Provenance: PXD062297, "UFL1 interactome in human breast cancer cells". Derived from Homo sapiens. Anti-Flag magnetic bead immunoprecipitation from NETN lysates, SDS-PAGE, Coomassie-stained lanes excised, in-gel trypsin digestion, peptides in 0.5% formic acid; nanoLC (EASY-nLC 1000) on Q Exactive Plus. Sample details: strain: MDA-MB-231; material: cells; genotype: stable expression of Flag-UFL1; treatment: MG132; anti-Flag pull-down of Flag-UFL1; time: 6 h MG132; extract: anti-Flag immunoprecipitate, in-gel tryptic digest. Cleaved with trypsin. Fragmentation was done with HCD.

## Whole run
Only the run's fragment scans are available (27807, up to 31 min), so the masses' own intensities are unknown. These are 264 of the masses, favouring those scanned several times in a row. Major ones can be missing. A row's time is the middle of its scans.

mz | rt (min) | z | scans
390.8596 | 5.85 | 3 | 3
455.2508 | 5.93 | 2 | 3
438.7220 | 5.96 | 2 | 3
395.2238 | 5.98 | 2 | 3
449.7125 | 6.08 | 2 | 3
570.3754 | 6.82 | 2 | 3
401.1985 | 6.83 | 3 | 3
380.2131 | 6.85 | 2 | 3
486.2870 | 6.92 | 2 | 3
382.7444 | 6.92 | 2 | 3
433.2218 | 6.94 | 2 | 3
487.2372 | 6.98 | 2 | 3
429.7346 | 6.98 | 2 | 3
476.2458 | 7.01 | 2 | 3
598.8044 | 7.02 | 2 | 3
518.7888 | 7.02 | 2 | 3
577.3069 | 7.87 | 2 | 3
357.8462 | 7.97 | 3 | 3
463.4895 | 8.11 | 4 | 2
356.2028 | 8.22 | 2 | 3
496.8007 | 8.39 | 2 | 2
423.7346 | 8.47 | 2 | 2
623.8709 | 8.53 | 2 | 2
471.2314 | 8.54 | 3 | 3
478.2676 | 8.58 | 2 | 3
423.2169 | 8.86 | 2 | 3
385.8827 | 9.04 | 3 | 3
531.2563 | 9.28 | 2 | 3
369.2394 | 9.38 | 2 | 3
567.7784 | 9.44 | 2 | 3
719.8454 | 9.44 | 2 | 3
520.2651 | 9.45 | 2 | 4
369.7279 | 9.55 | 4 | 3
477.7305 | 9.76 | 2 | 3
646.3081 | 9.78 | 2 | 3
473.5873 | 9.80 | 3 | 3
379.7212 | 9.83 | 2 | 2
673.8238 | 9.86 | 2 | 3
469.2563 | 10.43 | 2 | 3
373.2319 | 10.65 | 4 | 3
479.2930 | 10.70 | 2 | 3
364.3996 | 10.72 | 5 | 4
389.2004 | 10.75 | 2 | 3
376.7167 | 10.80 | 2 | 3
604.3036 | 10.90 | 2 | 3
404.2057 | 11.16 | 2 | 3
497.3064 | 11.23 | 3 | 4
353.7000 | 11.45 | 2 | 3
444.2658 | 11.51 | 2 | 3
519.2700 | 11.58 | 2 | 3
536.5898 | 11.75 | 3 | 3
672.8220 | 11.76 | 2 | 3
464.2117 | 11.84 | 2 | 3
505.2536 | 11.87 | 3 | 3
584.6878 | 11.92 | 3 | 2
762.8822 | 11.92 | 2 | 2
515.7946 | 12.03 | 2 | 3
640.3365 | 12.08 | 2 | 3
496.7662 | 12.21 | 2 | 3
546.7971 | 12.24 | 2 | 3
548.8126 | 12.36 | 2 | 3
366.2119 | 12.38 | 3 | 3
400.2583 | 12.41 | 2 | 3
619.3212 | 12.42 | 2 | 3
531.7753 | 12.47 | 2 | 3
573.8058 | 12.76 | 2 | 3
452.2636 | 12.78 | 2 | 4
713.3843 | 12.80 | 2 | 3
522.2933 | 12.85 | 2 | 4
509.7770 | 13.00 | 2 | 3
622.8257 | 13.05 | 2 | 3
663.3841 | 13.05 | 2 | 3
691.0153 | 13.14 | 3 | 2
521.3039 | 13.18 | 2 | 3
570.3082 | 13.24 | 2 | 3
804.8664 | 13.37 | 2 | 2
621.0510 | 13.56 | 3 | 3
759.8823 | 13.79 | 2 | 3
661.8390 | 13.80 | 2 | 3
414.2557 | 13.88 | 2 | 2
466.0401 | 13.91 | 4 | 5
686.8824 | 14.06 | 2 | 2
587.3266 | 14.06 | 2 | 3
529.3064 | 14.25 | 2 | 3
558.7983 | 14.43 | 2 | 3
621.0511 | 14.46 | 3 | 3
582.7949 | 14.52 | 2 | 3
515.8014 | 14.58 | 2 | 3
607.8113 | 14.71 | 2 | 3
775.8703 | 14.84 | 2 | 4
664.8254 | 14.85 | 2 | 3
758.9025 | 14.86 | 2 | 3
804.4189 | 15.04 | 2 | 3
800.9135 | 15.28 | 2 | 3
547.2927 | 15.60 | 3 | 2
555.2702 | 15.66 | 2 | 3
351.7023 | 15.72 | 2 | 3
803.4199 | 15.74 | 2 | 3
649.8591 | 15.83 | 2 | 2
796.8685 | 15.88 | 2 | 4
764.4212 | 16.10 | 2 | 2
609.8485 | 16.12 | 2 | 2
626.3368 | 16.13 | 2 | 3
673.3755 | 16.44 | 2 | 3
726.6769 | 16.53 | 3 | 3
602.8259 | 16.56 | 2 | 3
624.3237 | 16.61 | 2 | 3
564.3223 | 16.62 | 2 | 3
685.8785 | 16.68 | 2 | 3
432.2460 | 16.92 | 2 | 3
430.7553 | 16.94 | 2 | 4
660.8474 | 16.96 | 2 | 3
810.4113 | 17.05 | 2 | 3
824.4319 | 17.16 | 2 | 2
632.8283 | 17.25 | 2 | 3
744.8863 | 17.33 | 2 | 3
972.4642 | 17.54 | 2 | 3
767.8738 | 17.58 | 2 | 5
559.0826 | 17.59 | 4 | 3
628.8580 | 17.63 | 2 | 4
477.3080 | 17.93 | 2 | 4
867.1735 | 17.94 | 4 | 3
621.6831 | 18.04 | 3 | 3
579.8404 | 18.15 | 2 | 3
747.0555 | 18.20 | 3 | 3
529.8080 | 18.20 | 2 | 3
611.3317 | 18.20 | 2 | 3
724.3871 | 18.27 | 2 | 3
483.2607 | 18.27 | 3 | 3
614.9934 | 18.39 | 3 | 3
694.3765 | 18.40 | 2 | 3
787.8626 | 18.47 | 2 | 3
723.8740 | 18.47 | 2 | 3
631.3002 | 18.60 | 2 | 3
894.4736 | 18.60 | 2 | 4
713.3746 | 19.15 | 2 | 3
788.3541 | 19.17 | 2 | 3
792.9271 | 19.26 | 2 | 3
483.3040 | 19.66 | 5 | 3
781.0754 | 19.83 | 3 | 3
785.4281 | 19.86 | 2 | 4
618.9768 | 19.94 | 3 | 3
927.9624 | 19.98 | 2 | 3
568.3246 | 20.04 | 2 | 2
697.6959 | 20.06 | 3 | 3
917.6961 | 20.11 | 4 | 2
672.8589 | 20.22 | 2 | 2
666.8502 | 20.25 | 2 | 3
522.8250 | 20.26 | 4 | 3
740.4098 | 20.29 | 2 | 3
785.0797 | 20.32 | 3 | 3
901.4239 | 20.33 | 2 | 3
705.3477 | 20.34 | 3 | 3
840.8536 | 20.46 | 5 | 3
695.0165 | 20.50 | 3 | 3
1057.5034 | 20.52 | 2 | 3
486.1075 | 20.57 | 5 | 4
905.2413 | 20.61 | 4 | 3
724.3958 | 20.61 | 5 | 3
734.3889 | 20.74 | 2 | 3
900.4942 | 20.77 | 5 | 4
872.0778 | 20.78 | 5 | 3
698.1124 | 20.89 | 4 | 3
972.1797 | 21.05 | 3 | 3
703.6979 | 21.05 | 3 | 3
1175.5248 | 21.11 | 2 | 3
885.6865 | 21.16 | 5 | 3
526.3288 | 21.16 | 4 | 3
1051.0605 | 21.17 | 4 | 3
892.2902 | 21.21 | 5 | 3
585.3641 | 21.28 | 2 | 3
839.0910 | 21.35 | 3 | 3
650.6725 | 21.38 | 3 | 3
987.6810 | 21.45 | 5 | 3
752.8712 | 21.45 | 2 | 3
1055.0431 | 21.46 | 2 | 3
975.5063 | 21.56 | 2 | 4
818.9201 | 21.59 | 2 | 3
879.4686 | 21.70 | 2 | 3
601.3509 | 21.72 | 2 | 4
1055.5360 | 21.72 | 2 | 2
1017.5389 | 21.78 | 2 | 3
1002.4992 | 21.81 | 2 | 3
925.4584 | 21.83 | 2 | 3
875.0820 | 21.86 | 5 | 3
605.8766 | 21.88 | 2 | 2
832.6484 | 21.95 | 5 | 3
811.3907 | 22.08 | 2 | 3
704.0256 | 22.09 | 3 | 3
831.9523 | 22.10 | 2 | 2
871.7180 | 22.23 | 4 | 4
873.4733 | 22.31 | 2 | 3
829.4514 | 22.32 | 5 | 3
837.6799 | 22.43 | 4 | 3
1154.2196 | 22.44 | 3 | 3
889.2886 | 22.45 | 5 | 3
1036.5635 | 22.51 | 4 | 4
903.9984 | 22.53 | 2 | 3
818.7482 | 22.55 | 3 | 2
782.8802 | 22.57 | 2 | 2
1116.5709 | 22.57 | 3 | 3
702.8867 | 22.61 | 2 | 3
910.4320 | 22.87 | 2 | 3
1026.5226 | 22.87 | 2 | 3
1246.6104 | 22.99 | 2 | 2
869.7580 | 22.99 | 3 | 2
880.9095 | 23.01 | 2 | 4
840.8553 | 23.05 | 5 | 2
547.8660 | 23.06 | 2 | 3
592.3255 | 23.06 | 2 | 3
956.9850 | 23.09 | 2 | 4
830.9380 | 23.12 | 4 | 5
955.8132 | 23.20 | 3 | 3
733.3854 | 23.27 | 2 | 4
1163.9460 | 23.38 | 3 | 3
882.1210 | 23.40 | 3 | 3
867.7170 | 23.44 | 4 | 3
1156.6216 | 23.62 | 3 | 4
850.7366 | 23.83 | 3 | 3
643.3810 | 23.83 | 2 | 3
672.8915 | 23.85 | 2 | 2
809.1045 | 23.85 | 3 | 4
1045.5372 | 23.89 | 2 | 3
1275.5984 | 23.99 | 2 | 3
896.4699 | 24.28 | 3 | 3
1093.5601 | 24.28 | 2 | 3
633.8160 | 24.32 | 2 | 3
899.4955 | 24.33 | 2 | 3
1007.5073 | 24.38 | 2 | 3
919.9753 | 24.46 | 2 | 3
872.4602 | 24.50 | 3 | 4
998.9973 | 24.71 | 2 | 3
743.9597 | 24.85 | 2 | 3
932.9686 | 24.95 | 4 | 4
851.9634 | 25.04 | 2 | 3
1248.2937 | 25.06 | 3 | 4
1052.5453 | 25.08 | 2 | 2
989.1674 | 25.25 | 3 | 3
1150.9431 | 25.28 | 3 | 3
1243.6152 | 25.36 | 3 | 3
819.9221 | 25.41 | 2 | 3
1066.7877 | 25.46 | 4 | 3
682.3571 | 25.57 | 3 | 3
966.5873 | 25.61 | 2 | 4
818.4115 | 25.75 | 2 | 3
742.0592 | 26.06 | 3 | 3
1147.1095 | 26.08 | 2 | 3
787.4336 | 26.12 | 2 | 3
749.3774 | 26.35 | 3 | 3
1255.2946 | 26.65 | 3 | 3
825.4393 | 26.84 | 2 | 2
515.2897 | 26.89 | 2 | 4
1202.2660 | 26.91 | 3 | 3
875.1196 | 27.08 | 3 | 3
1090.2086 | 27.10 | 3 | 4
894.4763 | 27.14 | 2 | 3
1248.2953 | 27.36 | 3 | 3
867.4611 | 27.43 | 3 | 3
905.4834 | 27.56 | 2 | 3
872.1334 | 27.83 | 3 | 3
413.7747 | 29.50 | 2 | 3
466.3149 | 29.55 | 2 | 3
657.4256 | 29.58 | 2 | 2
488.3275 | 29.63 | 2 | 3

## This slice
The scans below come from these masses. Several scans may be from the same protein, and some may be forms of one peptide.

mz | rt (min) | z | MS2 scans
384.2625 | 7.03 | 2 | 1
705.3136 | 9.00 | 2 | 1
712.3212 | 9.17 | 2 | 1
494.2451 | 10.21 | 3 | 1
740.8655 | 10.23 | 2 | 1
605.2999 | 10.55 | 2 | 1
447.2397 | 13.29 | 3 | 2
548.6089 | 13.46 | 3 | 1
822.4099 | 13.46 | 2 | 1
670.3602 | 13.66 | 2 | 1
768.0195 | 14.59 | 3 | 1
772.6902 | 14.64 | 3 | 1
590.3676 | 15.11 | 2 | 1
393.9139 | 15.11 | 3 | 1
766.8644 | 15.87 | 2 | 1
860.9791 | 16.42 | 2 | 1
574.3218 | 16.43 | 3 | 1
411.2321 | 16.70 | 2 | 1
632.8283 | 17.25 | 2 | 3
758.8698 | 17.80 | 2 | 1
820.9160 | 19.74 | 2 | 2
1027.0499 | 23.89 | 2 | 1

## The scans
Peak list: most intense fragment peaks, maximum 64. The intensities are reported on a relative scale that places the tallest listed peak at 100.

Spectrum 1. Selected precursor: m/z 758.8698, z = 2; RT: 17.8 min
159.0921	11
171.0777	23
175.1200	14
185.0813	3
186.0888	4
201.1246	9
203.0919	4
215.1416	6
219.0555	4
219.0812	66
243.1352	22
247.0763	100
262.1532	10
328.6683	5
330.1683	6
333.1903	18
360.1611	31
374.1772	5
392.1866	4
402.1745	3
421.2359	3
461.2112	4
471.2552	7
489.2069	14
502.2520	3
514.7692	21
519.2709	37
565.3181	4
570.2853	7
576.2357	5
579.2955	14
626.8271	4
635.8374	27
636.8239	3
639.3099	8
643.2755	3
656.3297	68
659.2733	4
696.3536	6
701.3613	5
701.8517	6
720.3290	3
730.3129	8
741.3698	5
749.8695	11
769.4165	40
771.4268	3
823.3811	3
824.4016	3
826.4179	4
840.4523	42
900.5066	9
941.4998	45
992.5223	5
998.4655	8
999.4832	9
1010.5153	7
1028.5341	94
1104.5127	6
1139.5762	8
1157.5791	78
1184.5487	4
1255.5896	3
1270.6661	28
Match: DMLESTAIHWASR, almost certain
Protein: Ankyrin repeat domain-containing protein 1 (ANKRD1, Q15327)
What each peak is: imm. W = 159.0921, y1 = 175.1200, internal LE-CO = 215.1416, a2 = 219.0812, internal LE = 243.1352, b2 = 247.0763, y2 = 262.1532, internal LES = 330.1683, y3 = 333.1903, b3 = 360.1611, internal MLE = 374.1772, a4 = 461.2112, y8 2+ = 471.2552, b4 = 489.2069, y9 2+ = 514.7692, y4 = 519.2709, y10-H2O 2+ = 570.2853, b5 = 576.2357, y10 2+ = 579.2955, y11-H2O 2+ = 626.8271, y11 2+ = 635.8374, y5-NH3 = 639.3099, y5 = 656.3297, b6-H2O = 659.2733, y12 2+ = 701.3613, b7-H2O = 730.3129, precursor-H2O 2+ = 749.8695, y6 = 769.4165, y7 = 840.4523, y8 = 941.4998, b9 = 998.4655, y9-H2O = 1010.5153, y9 = 1028.5341, y10-H2O = 1139.5762, y10 = 1157.5791, b10 = 1184.5487, b11 = 1255.5896, y11 = 1270.6661

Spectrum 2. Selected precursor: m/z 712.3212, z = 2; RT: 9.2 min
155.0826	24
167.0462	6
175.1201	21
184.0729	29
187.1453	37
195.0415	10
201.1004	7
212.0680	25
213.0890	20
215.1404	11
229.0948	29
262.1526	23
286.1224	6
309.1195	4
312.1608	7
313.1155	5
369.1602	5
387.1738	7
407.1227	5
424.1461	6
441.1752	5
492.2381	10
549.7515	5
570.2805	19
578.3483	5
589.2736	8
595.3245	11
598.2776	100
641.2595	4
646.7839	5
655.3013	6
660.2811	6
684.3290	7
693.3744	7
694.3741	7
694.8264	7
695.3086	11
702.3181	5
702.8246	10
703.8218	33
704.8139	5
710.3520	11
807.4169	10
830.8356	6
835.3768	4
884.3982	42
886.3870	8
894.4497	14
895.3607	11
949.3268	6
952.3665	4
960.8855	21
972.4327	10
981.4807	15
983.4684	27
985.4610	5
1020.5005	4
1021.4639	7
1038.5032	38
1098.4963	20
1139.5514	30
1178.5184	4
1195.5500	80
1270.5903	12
Match: NNPDVC[Propionamide]DEYKR, highly likely
Protein: Ankyrin repeat domain-containing protein 1 (ANKRD1, Q15327)
What each peak is: y1 = 175.1201, a2 = 201.1004, b2-NH3 = 212.0680, internal PD = 213.0890, b2 = 229.0948, b3-NH3 = 309.1195, b4-NH3 = 424.1461, b4 = 441.1752, y7 2+ = 492.2381, y8 2+ = 549.7515, y9-H2O 2+ = 589.2736, y4 = 595.3245, y9 2+ = 598.2776, y10-NH3 2+ = 646.7839, y10 2+ = 655.3013, y5 = 710.3520, y6 = 884.3982, y7 = 983.4684, y8 = 1098.4963, y9-NH3 = 1178.5184, y9 = 1195.5500

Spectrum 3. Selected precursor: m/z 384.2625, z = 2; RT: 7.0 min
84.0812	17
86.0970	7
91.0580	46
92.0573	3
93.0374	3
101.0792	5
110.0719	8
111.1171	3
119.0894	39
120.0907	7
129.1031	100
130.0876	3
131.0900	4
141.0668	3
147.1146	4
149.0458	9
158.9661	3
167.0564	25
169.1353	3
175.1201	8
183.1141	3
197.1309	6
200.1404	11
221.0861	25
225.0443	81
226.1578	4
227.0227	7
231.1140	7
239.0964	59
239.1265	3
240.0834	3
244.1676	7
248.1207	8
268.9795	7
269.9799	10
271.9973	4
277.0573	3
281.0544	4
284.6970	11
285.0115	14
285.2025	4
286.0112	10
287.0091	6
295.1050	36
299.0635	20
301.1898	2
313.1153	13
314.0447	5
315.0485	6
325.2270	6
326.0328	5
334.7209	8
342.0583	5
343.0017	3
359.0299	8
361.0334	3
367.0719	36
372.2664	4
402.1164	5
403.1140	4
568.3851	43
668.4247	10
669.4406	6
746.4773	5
Match: AKPVKPK, highly likely
Protein: Histone H1.0 (H1-0, P07305)
What each peak is: imm. K-NH3 = 84.0812, y1-H2O = 129.1031, y1-NH3 = 130.0876, y1 = 147.1146, b2-NH3 = 183.1141, b2 = 200.1404, y2-H2O = 226.1578, y2 = 244.1676, y5 2+ = 284.6970, y3 = 372.2664, y5 = 568.3851

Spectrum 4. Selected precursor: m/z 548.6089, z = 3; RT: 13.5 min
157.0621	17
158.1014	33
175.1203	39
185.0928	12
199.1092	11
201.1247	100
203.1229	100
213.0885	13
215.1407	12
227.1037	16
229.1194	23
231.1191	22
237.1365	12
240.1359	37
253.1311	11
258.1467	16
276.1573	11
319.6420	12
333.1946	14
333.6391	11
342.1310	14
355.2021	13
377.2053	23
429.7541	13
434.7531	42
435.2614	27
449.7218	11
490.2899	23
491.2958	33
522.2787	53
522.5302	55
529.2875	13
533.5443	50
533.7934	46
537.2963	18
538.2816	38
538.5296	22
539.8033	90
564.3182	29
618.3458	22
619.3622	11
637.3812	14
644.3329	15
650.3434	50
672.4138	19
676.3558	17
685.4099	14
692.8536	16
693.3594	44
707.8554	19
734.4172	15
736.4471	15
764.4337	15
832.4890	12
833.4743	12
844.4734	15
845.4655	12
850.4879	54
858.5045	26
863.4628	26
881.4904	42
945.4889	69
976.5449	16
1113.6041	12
Match: IEHVEQNTEEFLR, highly likely
Protein: Protein mono-ADP-ribosyltransferase PARP4 (PARP4, Q9UKK3)
What each peak is: y1 = 175.1203, a2 = 215.1407, b4 2+ = 240.1359, y4 = 564.3182, y5 = 693.3594

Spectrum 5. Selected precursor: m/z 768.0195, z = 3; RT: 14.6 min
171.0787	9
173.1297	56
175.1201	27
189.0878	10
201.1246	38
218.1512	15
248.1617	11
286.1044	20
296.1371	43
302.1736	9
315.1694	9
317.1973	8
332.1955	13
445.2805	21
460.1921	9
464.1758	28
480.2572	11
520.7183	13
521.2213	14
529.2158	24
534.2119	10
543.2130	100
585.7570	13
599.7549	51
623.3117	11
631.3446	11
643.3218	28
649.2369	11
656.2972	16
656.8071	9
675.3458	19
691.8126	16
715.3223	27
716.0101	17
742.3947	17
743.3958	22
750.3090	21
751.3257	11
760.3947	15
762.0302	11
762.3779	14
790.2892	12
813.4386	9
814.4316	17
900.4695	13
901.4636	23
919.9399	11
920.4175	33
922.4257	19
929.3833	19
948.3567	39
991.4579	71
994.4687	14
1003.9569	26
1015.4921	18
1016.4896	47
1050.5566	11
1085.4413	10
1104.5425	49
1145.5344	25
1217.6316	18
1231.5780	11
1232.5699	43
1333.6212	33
Match: TGHYEC[Carbamidomethyl]AEHLIAC[Carbamidomethyl]EADLNAK, almost certain
Protein: Ankyrin repeat domain-containing protein 1 (ANKRD1, Q15327)
What each peak is: y2-NH3 = 201.1246, y2 = 218.1512, b3 = 296.1371, y3-NH3 = 315.1694, y3 = 332.1955, y4 = 445.2805, b9-H2O 2+ = 534.2119, b9 2+ = 543.2130, b10 2+ = 599.7549, y6 = 631.3446, b11 2+ = 656.2972, b12 2+ = 691.8126, y18 3+ = 715.3223, y7 = 760.3947, y8 = 920.4175, y16 2+ = 922.4257, b16 2+ = 929.3833, b8 = 948.3567, y9 = 991.4579, y17 2+ = 1003.9569, y10 = 1104.5425, y11 = 1217.6316

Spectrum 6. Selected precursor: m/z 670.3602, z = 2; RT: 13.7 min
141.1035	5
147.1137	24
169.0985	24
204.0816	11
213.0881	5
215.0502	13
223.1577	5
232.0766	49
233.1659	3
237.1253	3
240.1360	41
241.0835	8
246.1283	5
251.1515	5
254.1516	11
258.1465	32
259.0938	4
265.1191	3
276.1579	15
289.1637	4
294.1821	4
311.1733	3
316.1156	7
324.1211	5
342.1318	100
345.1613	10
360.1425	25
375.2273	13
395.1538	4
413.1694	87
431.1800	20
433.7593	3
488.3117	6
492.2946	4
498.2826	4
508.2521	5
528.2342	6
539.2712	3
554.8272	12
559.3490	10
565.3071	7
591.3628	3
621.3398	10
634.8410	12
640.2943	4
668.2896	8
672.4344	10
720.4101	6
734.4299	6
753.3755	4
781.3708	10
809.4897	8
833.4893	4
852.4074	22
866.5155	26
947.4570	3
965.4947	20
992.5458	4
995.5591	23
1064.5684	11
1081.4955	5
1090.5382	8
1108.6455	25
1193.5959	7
Match: AC[Carbamidomethyl]LEGHLAIVEK, almost certain
Protein: Ankyrin repeat domain-containing protein 1 (ANKRD1, Q15327)
What each peak is: y1 = 147.1137, a2 = 204.0816, internal HL-CO = 223.1577, b2 = 232.0766, internal HL = 251.1515, y2-H2O = 258.1465, y2 = 276.1579, b3 = 345.1613, y3 = 375.2273, y8 2+ = 433.7593, y4 = 488.3117, y9 2+ = 498.2826, y10 2+ = 554.8272, y5 = 559.3490, y11 2+ = 634.8410, a6 = 640.2943, b6 = 668.2896, y6 = 672.4344, a7 = 753.3755, b7 = 781.3708, y7 = 809.4897, b8 = 852.4074, y8 = 866.5155, b9 = 965.4947, y9 = 995.5591, b10 = 1064.5684, y10 = 1108.6455, b11 = 1193.5959

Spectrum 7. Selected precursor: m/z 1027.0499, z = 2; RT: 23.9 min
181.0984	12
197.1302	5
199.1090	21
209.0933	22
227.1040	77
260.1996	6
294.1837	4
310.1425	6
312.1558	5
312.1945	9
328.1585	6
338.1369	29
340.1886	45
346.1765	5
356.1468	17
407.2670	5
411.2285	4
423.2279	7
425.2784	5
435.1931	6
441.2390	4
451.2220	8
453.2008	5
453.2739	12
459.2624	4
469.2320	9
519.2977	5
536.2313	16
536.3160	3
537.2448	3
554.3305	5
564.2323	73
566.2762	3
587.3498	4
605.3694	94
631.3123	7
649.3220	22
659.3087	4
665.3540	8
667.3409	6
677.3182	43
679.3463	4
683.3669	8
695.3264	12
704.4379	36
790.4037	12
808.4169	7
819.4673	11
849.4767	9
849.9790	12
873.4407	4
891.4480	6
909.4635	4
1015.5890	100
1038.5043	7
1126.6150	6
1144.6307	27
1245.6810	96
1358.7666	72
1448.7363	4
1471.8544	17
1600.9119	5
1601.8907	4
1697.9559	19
Match: EPEPEIITEPVDVPTFLK, almost certain
Protein: Ankyrin repeat domain-containing protein 1 (ANKRD1, Q15327)
What each peak is: internal PV = 197.1302, a2 = 199.1090, b2-H2O = 209.0933, b2 = 227.1040, y2 = 260.1996, internal PVD = 312.1558, b3-H2O = 338.1369, internal PEI = 340.1886, internal PTF = 346.1765, b3 = 356.1468, y3 = 407.2670, internal PVDV = 411.2285, b4-H2O = 435.1931, internal ITEP = 441.2390, b4 = 453.2008, internal PEII = 453.2739, internal PTFL = 459.2624, internal EPEI = 469.2320, b5-H2O = 564.2323, y5 = 605.3694, b6-H2O = 677.3182, internal PEIITE = 683.3669, b6 = 695.3264, y6 = 704.4379, b7-H2O = 790.4037, b7 = 808.4169, y7 = 819.4673, y15 2+ = 849.4767, y15 2+ M+1 = 849.9790, b8-H2O = 891.4480, b8 = 909.4635, y9 = 1015.5890, b9 = 1038.5043, y10-H2O = 1126.6150, y10 = 1144.6307, y11 = 1245.6810, y12 = 1358.7666, b13 = 1448.7363, y13 = 1471.8544, y15 = 1697.9559

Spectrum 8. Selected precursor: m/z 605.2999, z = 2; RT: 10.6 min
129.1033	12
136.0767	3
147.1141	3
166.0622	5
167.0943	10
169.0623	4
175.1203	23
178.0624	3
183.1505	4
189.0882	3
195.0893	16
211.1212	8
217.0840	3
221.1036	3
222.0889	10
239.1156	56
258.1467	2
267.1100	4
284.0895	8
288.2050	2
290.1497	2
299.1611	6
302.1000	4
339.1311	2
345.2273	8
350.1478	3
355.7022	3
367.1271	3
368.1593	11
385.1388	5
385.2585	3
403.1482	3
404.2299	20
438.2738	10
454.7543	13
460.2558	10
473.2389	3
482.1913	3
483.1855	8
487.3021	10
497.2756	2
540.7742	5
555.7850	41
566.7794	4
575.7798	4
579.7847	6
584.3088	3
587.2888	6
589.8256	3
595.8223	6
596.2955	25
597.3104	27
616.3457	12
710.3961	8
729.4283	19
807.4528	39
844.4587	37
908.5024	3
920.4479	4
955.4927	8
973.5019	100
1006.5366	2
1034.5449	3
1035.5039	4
Match: EGDTPLHDAVR, almost certain
Protein: Ankyrin repeat domain-containing protein 1 (ANKRD1, Q15327)
What each peak is: b2-H2O = 169.0623, y1 = 175.1203, b3-H2O = 284.0895, y5 2+ = 299.1611, b3 = 302.1000, y3 = 345.2273, y6 2+ = 355.7022, b4-H2O = 385.1388, b4 = 403.1482, y7 2+ = 404.2299, y8 2+ = 454.7543, y4 = 460.2558, b5-H2O = 482.1913, y10 2+ = 540.7742, precursor-H2O 2+ = 596.2955, y5 = 597.3104, y6 = 710.3961, y7 = 807.4528, y8 = 908.5024

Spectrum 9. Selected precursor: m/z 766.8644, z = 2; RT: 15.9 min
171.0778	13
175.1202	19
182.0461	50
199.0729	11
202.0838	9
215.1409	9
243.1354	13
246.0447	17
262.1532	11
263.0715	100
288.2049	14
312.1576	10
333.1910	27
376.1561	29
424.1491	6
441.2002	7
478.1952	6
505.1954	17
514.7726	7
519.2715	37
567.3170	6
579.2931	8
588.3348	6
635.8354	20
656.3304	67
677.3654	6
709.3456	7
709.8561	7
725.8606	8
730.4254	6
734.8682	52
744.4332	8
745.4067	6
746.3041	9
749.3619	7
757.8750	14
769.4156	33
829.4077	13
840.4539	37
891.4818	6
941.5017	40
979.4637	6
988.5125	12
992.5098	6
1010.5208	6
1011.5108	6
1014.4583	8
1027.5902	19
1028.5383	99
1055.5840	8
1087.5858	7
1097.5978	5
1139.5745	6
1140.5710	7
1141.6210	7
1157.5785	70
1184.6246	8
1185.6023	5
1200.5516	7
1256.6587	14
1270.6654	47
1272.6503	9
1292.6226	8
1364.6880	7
Relative to scan 1, this peptide measures about 15.99 Da heavier. Recurring here: that scan's y7, y8, y9, y9 2+, y10, y10 2+, y11 and y11 2+. Moved by the same mass: scan 1's b2 to 263.0715, b3 to 376.1561, b4 to 505.1954, b9 to 1014.4583, b10 to 1200.5516.
Match: DM[Oxidation]LESTAIHWASR, almost certain
Protein: Ankyrin repeat domain-containing protein 1 (ANKRD1, Q15327)
What each peak is: y1 = 175.1202, b2-CH4SO = 199.0729, internal LE-CO = 215.1409, internal LE = 243.1354, y2 = 262.1532, b2 = 263.0715, b3-CH4SO = 312.1576, y3 = 333.1910, b3 = 376.1561, b4-CH4SO = 441.2002, b4 = 505.1954, y9 2+ = 514.7726, y4 = 519.2715, y10 2+ = 579.2931, y11 2+ = 635.8354, y5 = 656.3304, precursor-CH4SO 2+ = 734.8682, b7-H2O = 746.3041, y6 = 769.4156, y7 = 840.4539, y8 = 941.5017, y9-H2O = 1010.5208, y9-NH3 = 1011.5108, b9 = 1014.4583, y9 = 1028.5383, y10-H2O = 1139.5745, y10-H2O M+1 = 1140.5710, y10 = 1157.5785, b10 = 1200.5516, y11 = 1270.6654

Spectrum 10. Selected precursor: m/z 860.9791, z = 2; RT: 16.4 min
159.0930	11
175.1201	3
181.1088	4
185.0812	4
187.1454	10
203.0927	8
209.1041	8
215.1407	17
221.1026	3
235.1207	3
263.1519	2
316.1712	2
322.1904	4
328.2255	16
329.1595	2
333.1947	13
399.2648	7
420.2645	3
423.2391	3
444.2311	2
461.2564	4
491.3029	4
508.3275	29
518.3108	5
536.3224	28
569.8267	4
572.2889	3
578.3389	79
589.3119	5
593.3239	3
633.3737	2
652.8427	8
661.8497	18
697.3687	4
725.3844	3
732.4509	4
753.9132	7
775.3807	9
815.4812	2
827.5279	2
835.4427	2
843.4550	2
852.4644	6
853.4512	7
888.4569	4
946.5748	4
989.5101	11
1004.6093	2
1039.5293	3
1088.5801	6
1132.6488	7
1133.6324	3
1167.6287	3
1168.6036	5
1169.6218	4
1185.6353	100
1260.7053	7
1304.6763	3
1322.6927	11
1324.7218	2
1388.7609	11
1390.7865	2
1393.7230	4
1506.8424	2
Match: TLLAHPVTLGEQQWK, almost certain
Protein: Ankyrin repeat domain-containing protein 1 (ANKRD1, Q15327)
What each peak is: imm. W = 159.0930, internal AH-CO = 181.1088, a2 = 187.1454, internal AH = 209.1041, b2 = 215.1407, internal HP = 235.1207, y2-NH3 = 316.1712, internal LAH = 322.1904, b3 = 328.2255, y2 = 333.1947, b4 = 399.2648, y3-NH3 = 444.2311, y3 = 461.2564, a5 = 508.3275, b5-H2O = 518.3108, b5 = 536.3224, y4-NH3 = 572.2889, y4 = 589.3119, y10 2+ = 593.3239, b6 = 633.3737, y11-H2O 2+ = 652.8427, y11 2+ = 661.8497, y12 2+ = 697.3687, b7 = 732.4509, y13 2+ = 753.9132, y6 = 775.3807, b8-H2O = 815.4812, precursor-NH3 2+ = 852.4644, y7 = 888.4569, b9 = 946.5748, y8 = 989.5101, y9 = 1088.5801, b11 = 1132.6488, y10-H2O = 1167.6287, y10-NH3 = 1168.6036, y10 = 1185.6353, b12 = 1260.7053, y11-H2O = 1304.6763, y11 = 1322.6927, b13 = 1388.7609, y12 = 1393.7230

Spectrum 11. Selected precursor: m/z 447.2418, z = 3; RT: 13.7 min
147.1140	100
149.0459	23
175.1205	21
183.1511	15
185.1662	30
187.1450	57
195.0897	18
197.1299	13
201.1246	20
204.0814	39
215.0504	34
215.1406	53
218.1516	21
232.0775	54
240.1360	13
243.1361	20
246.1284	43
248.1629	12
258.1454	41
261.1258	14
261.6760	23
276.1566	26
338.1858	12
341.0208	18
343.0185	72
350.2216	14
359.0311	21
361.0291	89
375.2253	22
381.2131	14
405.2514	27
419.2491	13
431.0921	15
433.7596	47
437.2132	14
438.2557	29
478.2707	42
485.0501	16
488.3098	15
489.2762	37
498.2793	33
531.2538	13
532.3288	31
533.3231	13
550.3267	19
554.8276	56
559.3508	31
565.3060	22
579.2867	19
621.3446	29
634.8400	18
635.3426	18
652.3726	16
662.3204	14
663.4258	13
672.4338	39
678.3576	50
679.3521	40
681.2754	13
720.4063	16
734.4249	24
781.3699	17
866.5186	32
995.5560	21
Same neutral mass as scan 6, in a different charge state and at about the same time. The peaks in common include scan 6's y5, y6, y8, y8 2+, y9, y9 2+, y10 2+ and y11 2+.
Match: AC[Carbamidomethyl]LEGHLAIVEK, almost certain
Protein: Ankyrin repeat domain-containing protein 1 (ANKRD1, Q15327)
What each peak is: y1 = 147.1140, a2 = 204.0814, b2 = 232.0775, y2-H2O = 258.1454, y2 = 276.1566, y3 = 375.2253, y7 2+ = 405.2514, y8 2+ = 433.7596, internal LEGH = 437.2132, y4 = 488.3098, y9-H2O 2+ = 489.2762, y9 2+ = 498.2793, y10 2+ = 554.8276, y5 = 559.3508, y11 2+ = 634.8400, y11 2+ M+1 = 635.3426, y6 = 672.4338, b7 = 781.3699, y8 = 866.5186, y9 = 995.5560

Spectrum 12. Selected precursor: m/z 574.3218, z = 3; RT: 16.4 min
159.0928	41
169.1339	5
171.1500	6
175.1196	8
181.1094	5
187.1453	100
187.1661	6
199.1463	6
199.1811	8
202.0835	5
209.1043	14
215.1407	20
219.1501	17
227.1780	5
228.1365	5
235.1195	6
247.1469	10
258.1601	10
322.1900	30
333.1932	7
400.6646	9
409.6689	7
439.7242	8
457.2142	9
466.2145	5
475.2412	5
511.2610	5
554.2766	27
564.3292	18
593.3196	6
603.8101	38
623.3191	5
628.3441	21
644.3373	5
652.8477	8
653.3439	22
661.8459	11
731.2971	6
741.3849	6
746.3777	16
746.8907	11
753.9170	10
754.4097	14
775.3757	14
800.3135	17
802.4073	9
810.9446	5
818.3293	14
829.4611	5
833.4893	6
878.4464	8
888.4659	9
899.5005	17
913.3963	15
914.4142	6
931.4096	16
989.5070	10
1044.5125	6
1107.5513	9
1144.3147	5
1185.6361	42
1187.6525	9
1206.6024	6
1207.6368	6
Same neutral mass as scan 10, at another charge and at about the same time. Recurring here: scan 10's y2, y6, y7, y8, y10, y10 2+, y11 2+ and y13 2+.
Match: TLLAHPVTLGEQQWK, almost certain
Protein: Ankyrin repeat domain-containing protein 1 (ANKRD1, Q15327)
What each peak is: imm. W = 159.0928, a2 = 187.1453, b2 = 215.1407, internal LAH = 322.1900, y2 = 333.1932, y10 2+ = 593.3196, y11-H2O 2+ = 652.8477, y11-NH3 2+ = 653.3439, y11 2+ = 661.8459, y13 2+ = 753.9170, y6 = 775.3757, b8 = 833.4893, y7 = 888.4659, y8 = 989.5070, y10 = 1185.6361

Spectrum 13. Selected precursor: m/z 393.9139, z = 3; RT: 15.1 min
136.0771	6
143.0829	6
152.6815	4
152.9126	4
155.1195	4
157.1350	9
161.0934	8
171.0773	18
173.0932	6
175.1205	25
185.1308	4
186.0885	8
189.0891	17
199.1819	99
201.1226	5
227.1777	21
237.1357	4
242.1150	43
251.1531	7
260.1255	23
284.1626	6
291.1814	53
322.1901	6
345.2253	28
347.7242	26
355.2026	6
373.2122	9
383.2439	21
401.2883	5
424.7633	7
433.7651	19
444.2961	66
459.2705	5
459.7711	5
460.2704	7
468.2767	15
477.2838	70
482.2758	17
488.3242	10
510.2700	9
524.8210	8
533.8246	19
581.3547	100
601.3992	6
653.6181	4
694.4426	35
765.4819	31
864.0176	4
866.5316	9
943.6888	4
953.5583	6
Match: LLSTALHVAVR, almost certain
Protein: Ankyrin repeat domain-containing protein 1 (ANKRD1, Q15327)
What each peak is: internal AL-CO = 157.1350, internal ST-CO = 161.0934, internal ST-H2O = 171.0773, internal TA = 173.0932, y1 = 175.1205, internal AL = 185.1308, internal ST = 189.0891, a2 = 199.1819, b2 = 227.1777, internal HV = 237.1357, internal STA-H2O = 242.1150, internal LH = 251.1531, internal STA = 260.1255, y5 2+ = 291.1814, internal ALH = 322.1901, y3 = 345.2253, y6 2+ = 347.7242, internal LSTA = 373.2122, y7 2+ = 383.2439, y8-H2O 2+ = 424.7633, y8 2+ = 433.7651, y4 = 444.2961, y9 2+ = 477.2838, y10-H2O 2+ = 524.8210, y10 2+ = 533.8246, y5 = 581.3547, y6 = 694.4426, y7 = 765.4819, y8 = 866.5316, y9 = 953.5583

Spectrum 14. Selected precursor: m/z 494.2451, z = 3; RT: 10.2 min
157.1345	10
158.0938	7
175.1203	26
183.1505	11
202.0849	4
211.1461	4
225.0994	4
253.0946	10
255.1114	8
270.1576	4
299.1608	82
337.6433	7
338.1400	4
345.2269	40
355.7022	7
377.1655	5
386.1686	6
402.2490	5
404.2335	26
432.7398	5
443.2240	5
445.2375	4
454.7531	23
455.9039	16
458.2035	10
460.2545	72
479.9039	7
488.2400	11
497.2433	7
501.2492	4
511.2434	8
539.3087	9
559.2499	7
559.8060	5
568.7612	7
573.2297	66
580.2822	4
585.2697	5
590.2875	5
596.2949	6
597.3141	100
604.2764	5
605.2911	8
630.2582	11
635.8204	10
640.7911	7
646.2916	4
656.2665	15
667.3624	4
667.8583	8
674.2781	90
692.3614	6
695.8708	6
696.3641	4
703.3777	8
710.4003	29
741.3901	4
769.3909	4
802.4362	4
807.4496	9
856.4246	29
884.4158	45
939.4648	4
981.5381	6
Relative to scan 8, this peptide measures about 271.13 Da heavier. The peaks in common include that scan's y4, y5, y5 2+, y6, y6 2+, y7, y7 2+ and y8 2+. Moved by the same mass: scan 8's b3 to 573.2297 (b5 here), b4 to 674.2781 (b6 here).
Match: DREGDTPLHDAVR, almost certain
Protein: Ankyrin repeat domain-containing protein 1 (ANKRD1, Q15327)
What each peak is: y1-NH3 = 158.0938, y1 = 175.1203, internal PL-CO = 183.1505, internal PL = 211.1461, internal HD-CO = 225.0994, internal HD = 253.0946, b2-NH3 = 255.1114, y5 2+ = 299.1608, b6 2+ = 337.6433, y3 = 345.2269, y6 2+ = 355.7022, b7-H2O 2+ = 377.1655, b7 2+ = 386.1686, y7 2+ = 404.2335, y4-NH3 = 443.2240, y8 2+ = 454.7531, y12 3+ = 455.9039, b4 = 458.2035, y4 = 460.2545, precursor-H2O 3+ = 488.2400, b9 2+ = 511.2434, b10 2+ = 568.7612, b5 = 573.2297, y5-NH3 = 580.2822, y11-H2O 2+ = 596.2949, y5 = 597.3141, b11 2+ = 604.2764, b6-H2O = 656.2665, b6 = 674.2781, y6 = 710.4003, y7 = 807.4496, a8 = 856.4246, b8 = 884.4158
Likely interfering peptide: SGGASHSELIHNLR, charge 3, m/z 493.26; its peaks: b3 = 202.0849, y3 = 402.2490, y4 = 539.3087, b10 = 939.4648

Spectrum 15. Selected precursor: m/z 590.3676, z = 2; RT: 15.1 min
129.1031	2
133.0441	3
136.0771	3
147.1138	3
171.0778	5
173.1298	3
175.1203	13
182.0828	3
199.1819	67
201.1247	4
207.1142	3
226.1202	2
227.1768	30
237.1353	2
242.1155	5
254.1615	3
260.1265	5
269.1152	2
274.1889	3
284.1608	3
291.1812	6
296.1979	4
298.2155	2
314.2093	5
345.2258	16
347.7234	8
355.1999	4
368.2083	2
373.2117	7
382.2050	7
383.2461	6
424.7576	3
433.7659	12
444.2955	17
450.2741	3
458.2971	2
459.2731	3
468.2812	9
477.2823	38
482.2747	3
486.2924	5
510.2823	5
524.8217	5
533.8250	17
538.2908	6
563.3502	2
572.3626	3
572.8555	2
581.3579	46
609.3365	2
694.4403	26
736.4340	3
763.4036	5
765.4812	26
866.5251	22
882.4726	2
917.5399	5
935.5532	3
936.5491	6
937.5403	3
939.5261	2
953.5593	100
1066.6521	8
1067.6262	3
The same neutral mass as scan 13, at another charge and at about the same time. The peaks in common include that scan's y6 2+, y7, y7 2+, y8, y8 2+, y9, y9 2+ and y10 2+.
Match: LLSTALHVAVR, almost certain
Protein: Ankyrin repeat domain-containing protein 1 (ANKRD1, Q15327)
What each peak is: internal LS-CO = 173.1298, y1 = 175.1203, a2 = 199.1819, internal LS = 201.1247, b2 = 227.1768, internal HV = 237.1353, internal STA-H2O = 242.1155, internal STA = 260.1265, y2 = 274.1889, y5 2+ = 291.1812, b3-H2O = 296.1979, b3 = 314.2093, y3 = 345.2258, y6 2+ = 347.7234, internal LSTA = 373.2117, y7 2+ = 383.2461, y8-H2O 2+ = 424.7576, y8 2+ = 433.7659, y4 = 444.2955, a5 = 458.2971, b5-H2O = 468.2812, y9 2+ = 477.2823, b5 = 486.2924, y10-H2O 2+ = 524.8217, y10 2+ = 533.8250, y5 = 581.3579, y6 = 694.4403, b7 = 736.4340, y7 = 765.4812, y8 = 866.5251, y9-H2O = 935.5532, y9 = 953.5593, y10 = 1066.6521

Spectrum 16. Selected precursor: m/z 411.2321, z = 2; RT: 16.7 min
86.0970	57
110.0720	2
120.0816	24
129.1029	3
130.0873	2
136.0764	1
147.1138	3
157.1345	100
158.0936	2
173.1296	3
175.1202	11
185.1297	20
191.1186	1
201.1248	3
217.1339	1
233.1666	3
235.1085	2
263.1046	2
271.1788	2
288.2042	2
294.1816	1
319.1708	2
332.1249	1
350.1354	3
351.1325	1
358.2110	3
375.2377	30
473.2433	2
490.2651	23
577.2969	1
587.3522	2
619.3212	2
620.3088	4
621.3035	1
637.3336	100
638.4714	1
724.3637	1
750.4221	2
Match: AIFDSLR, almost certain
Protein: Ankyrin repeat domain-containing protein 1 (ANKRD1, Q15327) (or a close relative)
What each peak is: imm. L/I = 86.0970, imm. F = 120.0816, a2 = 157.1345, y1-NH3 = 158.0936, internal SL-CO = 173.1296, y1 = 175.1202, b2 = 185.1297, internal SL = 201.1248, internal FD-CO = 235.1085, internal FD = 263.1046, y2-NH3 = 271.1788, y2 = 288.2042, y5 2+ = 319.1708, internal FDS-H2O = 332.1249, internal FDS = 350.1354, y3-NH3 = 358.2110, y3 = 375.2377, y4-NH3 = 473.2433, y4 = 490.2651, y5-H2O = 619.3212, y5-NH3 = 620.3088, y5 = 637.3336, y6 = 750.4221

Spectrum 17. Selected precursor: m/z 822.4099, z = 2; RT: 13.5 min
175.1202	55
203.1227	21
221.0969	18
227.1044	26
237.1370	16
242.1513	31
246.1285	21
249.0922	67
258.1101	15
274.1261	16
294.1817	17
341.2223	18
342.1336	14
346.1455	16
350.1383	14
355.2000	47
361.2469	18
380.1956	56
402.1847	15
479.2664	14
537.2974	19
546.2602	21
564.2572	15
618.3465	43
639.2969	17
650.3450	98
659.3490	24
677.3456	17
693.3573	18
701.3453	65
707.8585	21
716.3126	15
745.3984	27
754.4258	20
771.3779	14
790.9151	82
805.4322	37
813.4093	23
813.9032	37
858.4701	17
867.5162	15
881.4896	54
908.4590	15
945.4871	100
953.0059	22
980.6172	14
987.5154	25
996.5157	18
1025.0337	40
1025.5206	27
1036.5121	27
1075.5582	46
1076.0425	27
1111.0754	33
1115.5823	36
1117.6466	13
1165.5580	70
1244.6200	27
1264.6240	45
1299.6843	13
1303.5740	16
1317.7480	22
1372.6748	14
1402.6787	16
Match: IEHVEQNTEEFLR, almost certain
Protein: Protein mono-ADP-ribosyltransferase PARP4 (PARP4, Q9UKK3)
What each peak is: y1 = 175.1202, b3 = 380.1956, b4 = 479.2664, y5 = 693.3573, y11 2+ = 701.3453, precursor-H2O 2+ = 813.4093, precursor-NH3 2+ = 813.9032, y7 = 908.4590, y8 = 1036.5121, y9 = 1165.5580, y10 = 1264.6240

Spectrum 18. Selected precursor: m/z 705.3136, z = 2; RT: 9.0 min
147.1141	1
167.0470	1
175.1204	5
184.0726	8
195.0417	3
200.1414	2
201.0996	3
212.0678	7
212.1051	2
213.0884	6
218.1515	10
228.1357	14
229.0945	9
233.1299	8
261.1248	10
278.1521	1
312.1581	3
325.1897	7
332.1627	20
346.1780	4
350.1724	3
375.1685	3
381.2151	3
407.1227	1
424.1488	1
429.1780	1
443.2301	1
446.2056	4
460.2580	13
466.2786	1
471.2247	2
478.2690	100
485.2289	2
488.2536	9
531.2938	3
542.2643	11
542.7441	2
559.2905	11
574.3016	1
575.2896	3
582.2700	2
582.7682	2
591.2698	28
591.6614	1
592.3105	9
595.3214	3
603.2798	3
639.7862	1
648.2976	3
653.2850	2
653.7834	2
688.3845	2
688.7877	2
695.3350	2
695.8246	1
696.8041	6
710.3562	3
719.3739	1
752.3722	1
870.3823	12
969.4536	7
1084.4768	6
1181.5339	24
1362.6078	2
Compared with scan 2, the neutral mass is about 14.02 Da lighter. The peaks in common include scan 2's b2, y1, y4 and y5. Shifted by that mass, divided by the ion's charge: scan 2's y6 to 870.3823, y7 to 969.4536, y7 2+ to 485.2289, y8 to 1084.4768, y8 2+ to 542.7441.
Match: NNPDVC[Carbamidomethyl]DEYKR, almost certain
Protein: Ankyrin repeat domain-containing protein 1 (ANKRD1, Q15327)
What each peak is: y1 = 175.1204, a2 = 201.0996, b2-NH3 = 212.0678, b2 = 229.0945, internal PDV = 312.1581, b4-NH3 = 424.1488, y3 = 466.2786, y7 2+ = 485.2289, y8 2+ = 542.7441, y9-H2O 2+ = 582.2700, y9-H2O 2+ M+1 = 582.7682, y9 2+ = 591.2698, y4 = 595.3214, y10-NH3 2+ = 639.7862, y10 2+ = 648.2976, precursor-NH3 2+ = 696.8041, y5 = 710.3562, y6 = 870.3823, y7 = 969.4536, y8 = 1084.4768, y9 = 1181.5339

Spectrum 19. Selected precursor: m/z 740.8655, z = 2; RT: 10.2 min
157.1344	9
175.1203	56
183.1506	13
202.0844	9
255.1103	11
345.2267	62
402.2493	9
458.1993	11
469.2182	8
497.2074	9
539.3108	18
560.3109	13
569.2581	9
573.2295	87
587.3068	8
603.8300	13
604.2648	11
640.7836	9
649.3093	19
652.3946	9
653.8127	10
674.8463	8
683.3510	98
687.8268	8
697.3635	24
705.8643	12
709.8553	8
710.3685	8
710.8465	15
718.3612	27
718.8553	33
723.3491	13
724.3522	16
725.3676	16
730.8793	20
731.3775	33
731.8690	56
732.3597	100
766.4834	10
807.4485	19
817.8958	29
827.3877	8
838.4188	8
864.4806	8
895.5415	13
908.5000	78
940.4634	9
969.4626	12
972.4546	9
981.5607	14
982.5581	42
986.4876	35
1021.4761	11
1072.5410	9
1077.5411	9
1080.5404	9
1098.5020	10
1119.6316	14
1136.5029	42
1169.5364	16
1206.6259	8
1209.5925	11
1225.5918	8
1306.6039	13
Same neutral mass as scan 14, at another charge and at about the same time. Shared peaks include scan 14's b4, b5, y1, y3 and y7.
Match: DREGDTPLHDAVR, almost certain
Protein: Ankyrin repeat domain-containing protein 1 (ANKRD1, Q15327)
What each peak is: y1 = 175.1203, b2-NH3 = 255.1103, y3 = 345.2267, b4 = 458.1993, b5 = 573.2295, b12 2+ = 653.8127, y12 2+ = 683.3510, y7 = 807.4485, y8 = 908.5000, b9 = 1021.4761, y10 = 1080.5404, b10 = 1136.5029, y11 = 1209.5925, b12 = 1306.6039

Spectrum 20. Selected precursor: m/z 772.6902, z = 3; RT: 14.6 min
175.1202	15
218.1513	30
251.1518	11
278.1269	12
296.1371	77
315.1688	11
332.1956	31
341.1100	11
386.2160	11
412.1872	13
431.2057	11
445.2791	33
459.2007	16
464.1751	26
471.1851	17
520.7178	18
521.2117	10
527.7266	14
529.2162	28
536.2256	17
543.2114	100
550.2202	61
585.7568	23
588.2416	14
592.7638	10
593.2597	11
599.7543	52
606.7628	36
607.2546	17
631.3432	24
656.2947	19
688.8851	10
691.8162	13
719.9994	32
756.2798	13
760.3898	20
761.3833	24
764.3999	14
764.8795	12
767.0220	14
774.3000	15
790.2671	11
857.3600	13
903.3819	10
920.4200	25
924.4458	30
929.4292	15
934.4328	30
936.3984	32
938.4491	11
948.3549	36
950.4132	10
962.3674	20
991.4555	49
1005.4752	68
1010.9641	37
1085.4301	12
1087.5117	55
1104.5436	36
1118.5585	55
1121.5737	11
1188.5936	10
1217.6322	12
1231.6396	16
Against scan 5, the neutral mass is about 14.01 Da heavier. Recurring here: scan 5's b10 2+, b11 2+, b12 2+, y2, y3, y4, y6 and y7. Shifted by that mass, divided by the ion's charge: that scan's b16 2+ to 936.3984, y8 to 934.4328, y9 to 1005.4752, y10 to 1118.5585, y11 to 1231.6396.
Match: TGHYEC[Carbamidomethyl]AEHLIAC[Propionamide]EADLNAK, highly likely
Protein: Ankyrin repeat domain-containing protein 1 (ANKRD1, Q15327)
What each peak is: y2 = 218.1513, internal HL = 251.1518, b3-H2O = 278.1269, b3 = 296.1371, y3-NH3 = 315.1688, y3 = 332.1956, a4 = 431.2057, y4 = 445.2791, b4 = 459.2007, b9 2+ = 543.2114, b5 = 588.2416, b10 2+ = 599.7543, y6 = 631.3432, b11 2+ = 656.2947, b12 2+ = 691.8162, y18 3+ = 719.9994, y7 = 760.3898, precursor-NH3 3+ = 767.0220, y16-H2O 2+ = 920.4200, y16 2+ = 929.4292, y8 = 934.4328, b16 2+ = 936.3984, b8 = 948.3549, y9 = 1005.4752, y17 2+ = 1010.9641, y10 = 1118.5585, y11 = 1231.6396

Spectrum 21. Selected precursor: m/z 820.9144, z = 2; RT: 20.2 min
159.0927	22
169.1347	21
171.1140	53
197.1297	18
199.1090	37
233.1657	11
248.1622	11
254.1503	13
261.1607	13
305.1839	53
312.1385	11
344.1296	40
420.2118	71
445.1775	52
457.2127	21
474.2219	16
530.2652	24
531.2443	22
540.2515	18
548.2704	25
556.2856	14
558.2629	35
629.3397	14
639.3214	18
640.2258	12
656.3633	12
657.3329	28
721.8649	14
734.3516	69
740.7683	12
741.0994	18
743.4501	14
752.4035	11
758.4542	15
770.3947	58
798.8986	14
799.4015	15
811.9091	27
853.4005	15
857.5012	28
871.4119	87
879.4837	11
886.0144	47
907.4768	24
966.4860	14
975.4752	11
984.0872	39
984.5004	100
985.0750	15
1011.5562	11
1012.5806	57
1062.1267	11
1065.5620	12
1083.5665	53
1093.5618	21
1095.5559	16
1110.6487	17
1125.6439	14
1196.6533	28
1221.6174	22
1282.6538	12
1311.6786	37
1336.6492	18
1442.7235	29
Match: TPMDLVLHWQN[Deamidated]GTK, almost certain
Protein: Ankyrin repeat domain-containing protein 1 (ANKRD1, Q15327)
What each peak is: imm. W = 159.0927, a2 = 171.1140, b2 = 199.1090, y2 = 248.1622, y3 = 305.1839, b3-H2O = 312.1385, internal PMD = 344.1296, y4 = 420.2118, b4 = 445.1775, internal PMDL = 457.2127, y5-H2O = 530.2652, y5-NH3 = 531.2443, b5-H2O = 540.2515, y5 = 548.2704, internal PMDLV = 556.2856, b5 = 558.2629, a6 = 629.3397, b6-H2O = 639.3214, b6 = 657.3329, y12 2+ = 721.8649, y6 = 734.3516, b7-H2O = 752.4035, y13 2+ = 770.3947, precursor-H2O 2+ = 811.9091, y7-H2O = 853.4005, y7 = 871.4119, a8 = 879.4837, b8 = 907.4768, y8-H2O = 966.4860, y8 = 984.5004, y9-H2O = 1065.5620, y9 = 1083.5665, b9 = 1093.5618, y10 = 1196.6533, b10 = 1221.6174, y11 = 1311.6786, b11 = 1336.6492, y12 = 1442.7235

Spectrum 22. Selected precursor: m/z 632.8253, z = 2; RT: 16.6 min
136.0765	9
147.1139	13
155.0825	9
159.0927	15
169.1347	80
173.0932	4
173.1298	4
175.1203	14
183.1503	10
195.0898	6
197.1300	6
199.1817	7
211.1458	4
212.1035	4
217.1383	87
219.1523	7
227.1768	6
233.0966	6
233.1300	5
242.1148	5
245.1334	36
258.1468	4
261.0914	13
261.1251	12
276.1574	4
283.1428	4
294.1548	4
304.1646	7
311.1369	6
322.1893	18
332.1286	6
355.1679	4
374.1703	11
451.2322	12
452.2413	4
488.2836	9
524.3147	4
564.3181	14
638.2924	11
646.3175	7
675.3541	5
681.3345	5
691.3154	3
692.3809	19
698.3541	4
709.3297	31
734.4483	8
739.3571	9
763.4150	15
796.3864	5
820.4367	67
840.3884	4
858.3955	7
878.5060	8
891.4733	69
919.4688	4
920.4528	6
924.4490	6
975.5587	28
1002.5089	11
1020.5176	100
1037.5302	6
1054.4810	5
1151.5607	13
Match: LMEAGAQIEFR, almost certain
Protein: Ankyrin repeat domain-containing protein 1 (ANKRD1, Q15327)
What each peak is: y1 = 175.1203, a2 = 217.1383, internal ME-CO = 233.0966, b2 = 245.1334, internal ME = 261.0914, y2 = 322.1893, internal MEA = 332.1286, y3 = 451.2322, y4 = 564.3181, y5-NH3 = 675.3541, y5 = 692.3809, y6 = 763.4150, y7 = 820.4367, y8 = 891.4733, y9-H2O = 1002.5089, y9 = 1020.5176, y10 = 1151.5607
Likely interfering peptide: GHVTQDAPIPGSPLYTIK, charge 3, m/z 632.01; its peaks: y1 = 147.1139, b2 = 195.0898, y4 = 524.3147, b6 = 638.2924, b7 = 709.3297, y6 = 734.4483, y8 = 878.5060, b9 = 919.4688, y9 = 975.5587

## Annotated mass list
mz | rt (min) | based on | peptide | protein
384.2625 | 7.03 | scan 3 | AKPVKPK | H1-0
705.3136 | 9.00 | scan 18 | NNPDVC[Carbamidomethyl]DEYKR | ANKRD1
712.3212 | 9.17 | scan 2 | NNPDVC[Propionamide]DEYKR | ANKRD1
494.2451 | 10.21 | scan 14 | DREGDTPLHDAVR | ANKRD1
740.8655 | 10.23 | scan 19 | DREGDTPLHDAVR | ANKRD1
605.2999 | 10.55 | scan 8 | EGDTPLHDAVR | ANKRD1
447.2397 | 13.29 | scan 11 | AC[Carbamidomethyl]LEGHLAIVEK | ANKRD1
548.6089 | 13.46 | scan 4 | IEHVEQNTEEFLR | PARP4
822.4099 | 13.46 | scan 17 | IEHVEQNTEEFLR | PARP4
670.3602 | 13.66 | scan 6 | AC[Carbamidomethyl]LEGHLAIVEK | ANKRD1
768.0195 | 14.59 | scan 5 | TGHYEC[Carbamidomethyl]AEHLIAC[Carbamidomethyl]EADLNAK | ANKRD1
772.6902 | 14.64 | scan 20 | TGHYEC[Carbamidomethyl]AEHLIAC[Propionamide]EADLNAK | ANKRD1
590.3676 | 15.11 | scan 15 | LLSTALHVAVR | ANKRD1
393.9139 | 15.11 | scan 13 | LLSTALHVAVR | ANKRD1
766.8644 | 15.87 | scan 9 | DM[Oxidation]LESTAIHWASR | ANKRD1
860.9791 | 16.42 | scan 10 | TLLAHPVTLGEQQWK | ANKRD1
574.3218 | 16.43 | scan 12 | TLLAHPVTLGEQQWK | ANKRD1
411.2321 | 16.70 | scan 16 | AIFDSLR | ANKRD1 (or a close relative)
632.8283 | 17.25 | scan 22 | LMEAGAQIEFR | ANKRD1
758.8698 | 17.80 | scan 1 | DMLESTAIHWASR | ANKRD1
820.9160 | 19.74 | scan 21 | TPMDLVLHWQN[Deamidated]GTK | ANKRD1
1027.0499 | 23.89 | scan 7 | EPEPEIITEPVDVPTFLK | ANKRD1

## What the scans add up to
- Scans 1, 2, 5, 6, 7, 8, 9, 10, 11, 12, 13, 14, 15, 16, 18, 19, 20, 21 and 22: 12 peptides of Ankyrin repeat domain-containing protein 1 (ANKRD1, Q15327). These scans cover residues 47-61, 109-126, 144-154, 160-195, 218-261 and 287-307 of its 319 residues. 1 of the peptides could also come from a close relative.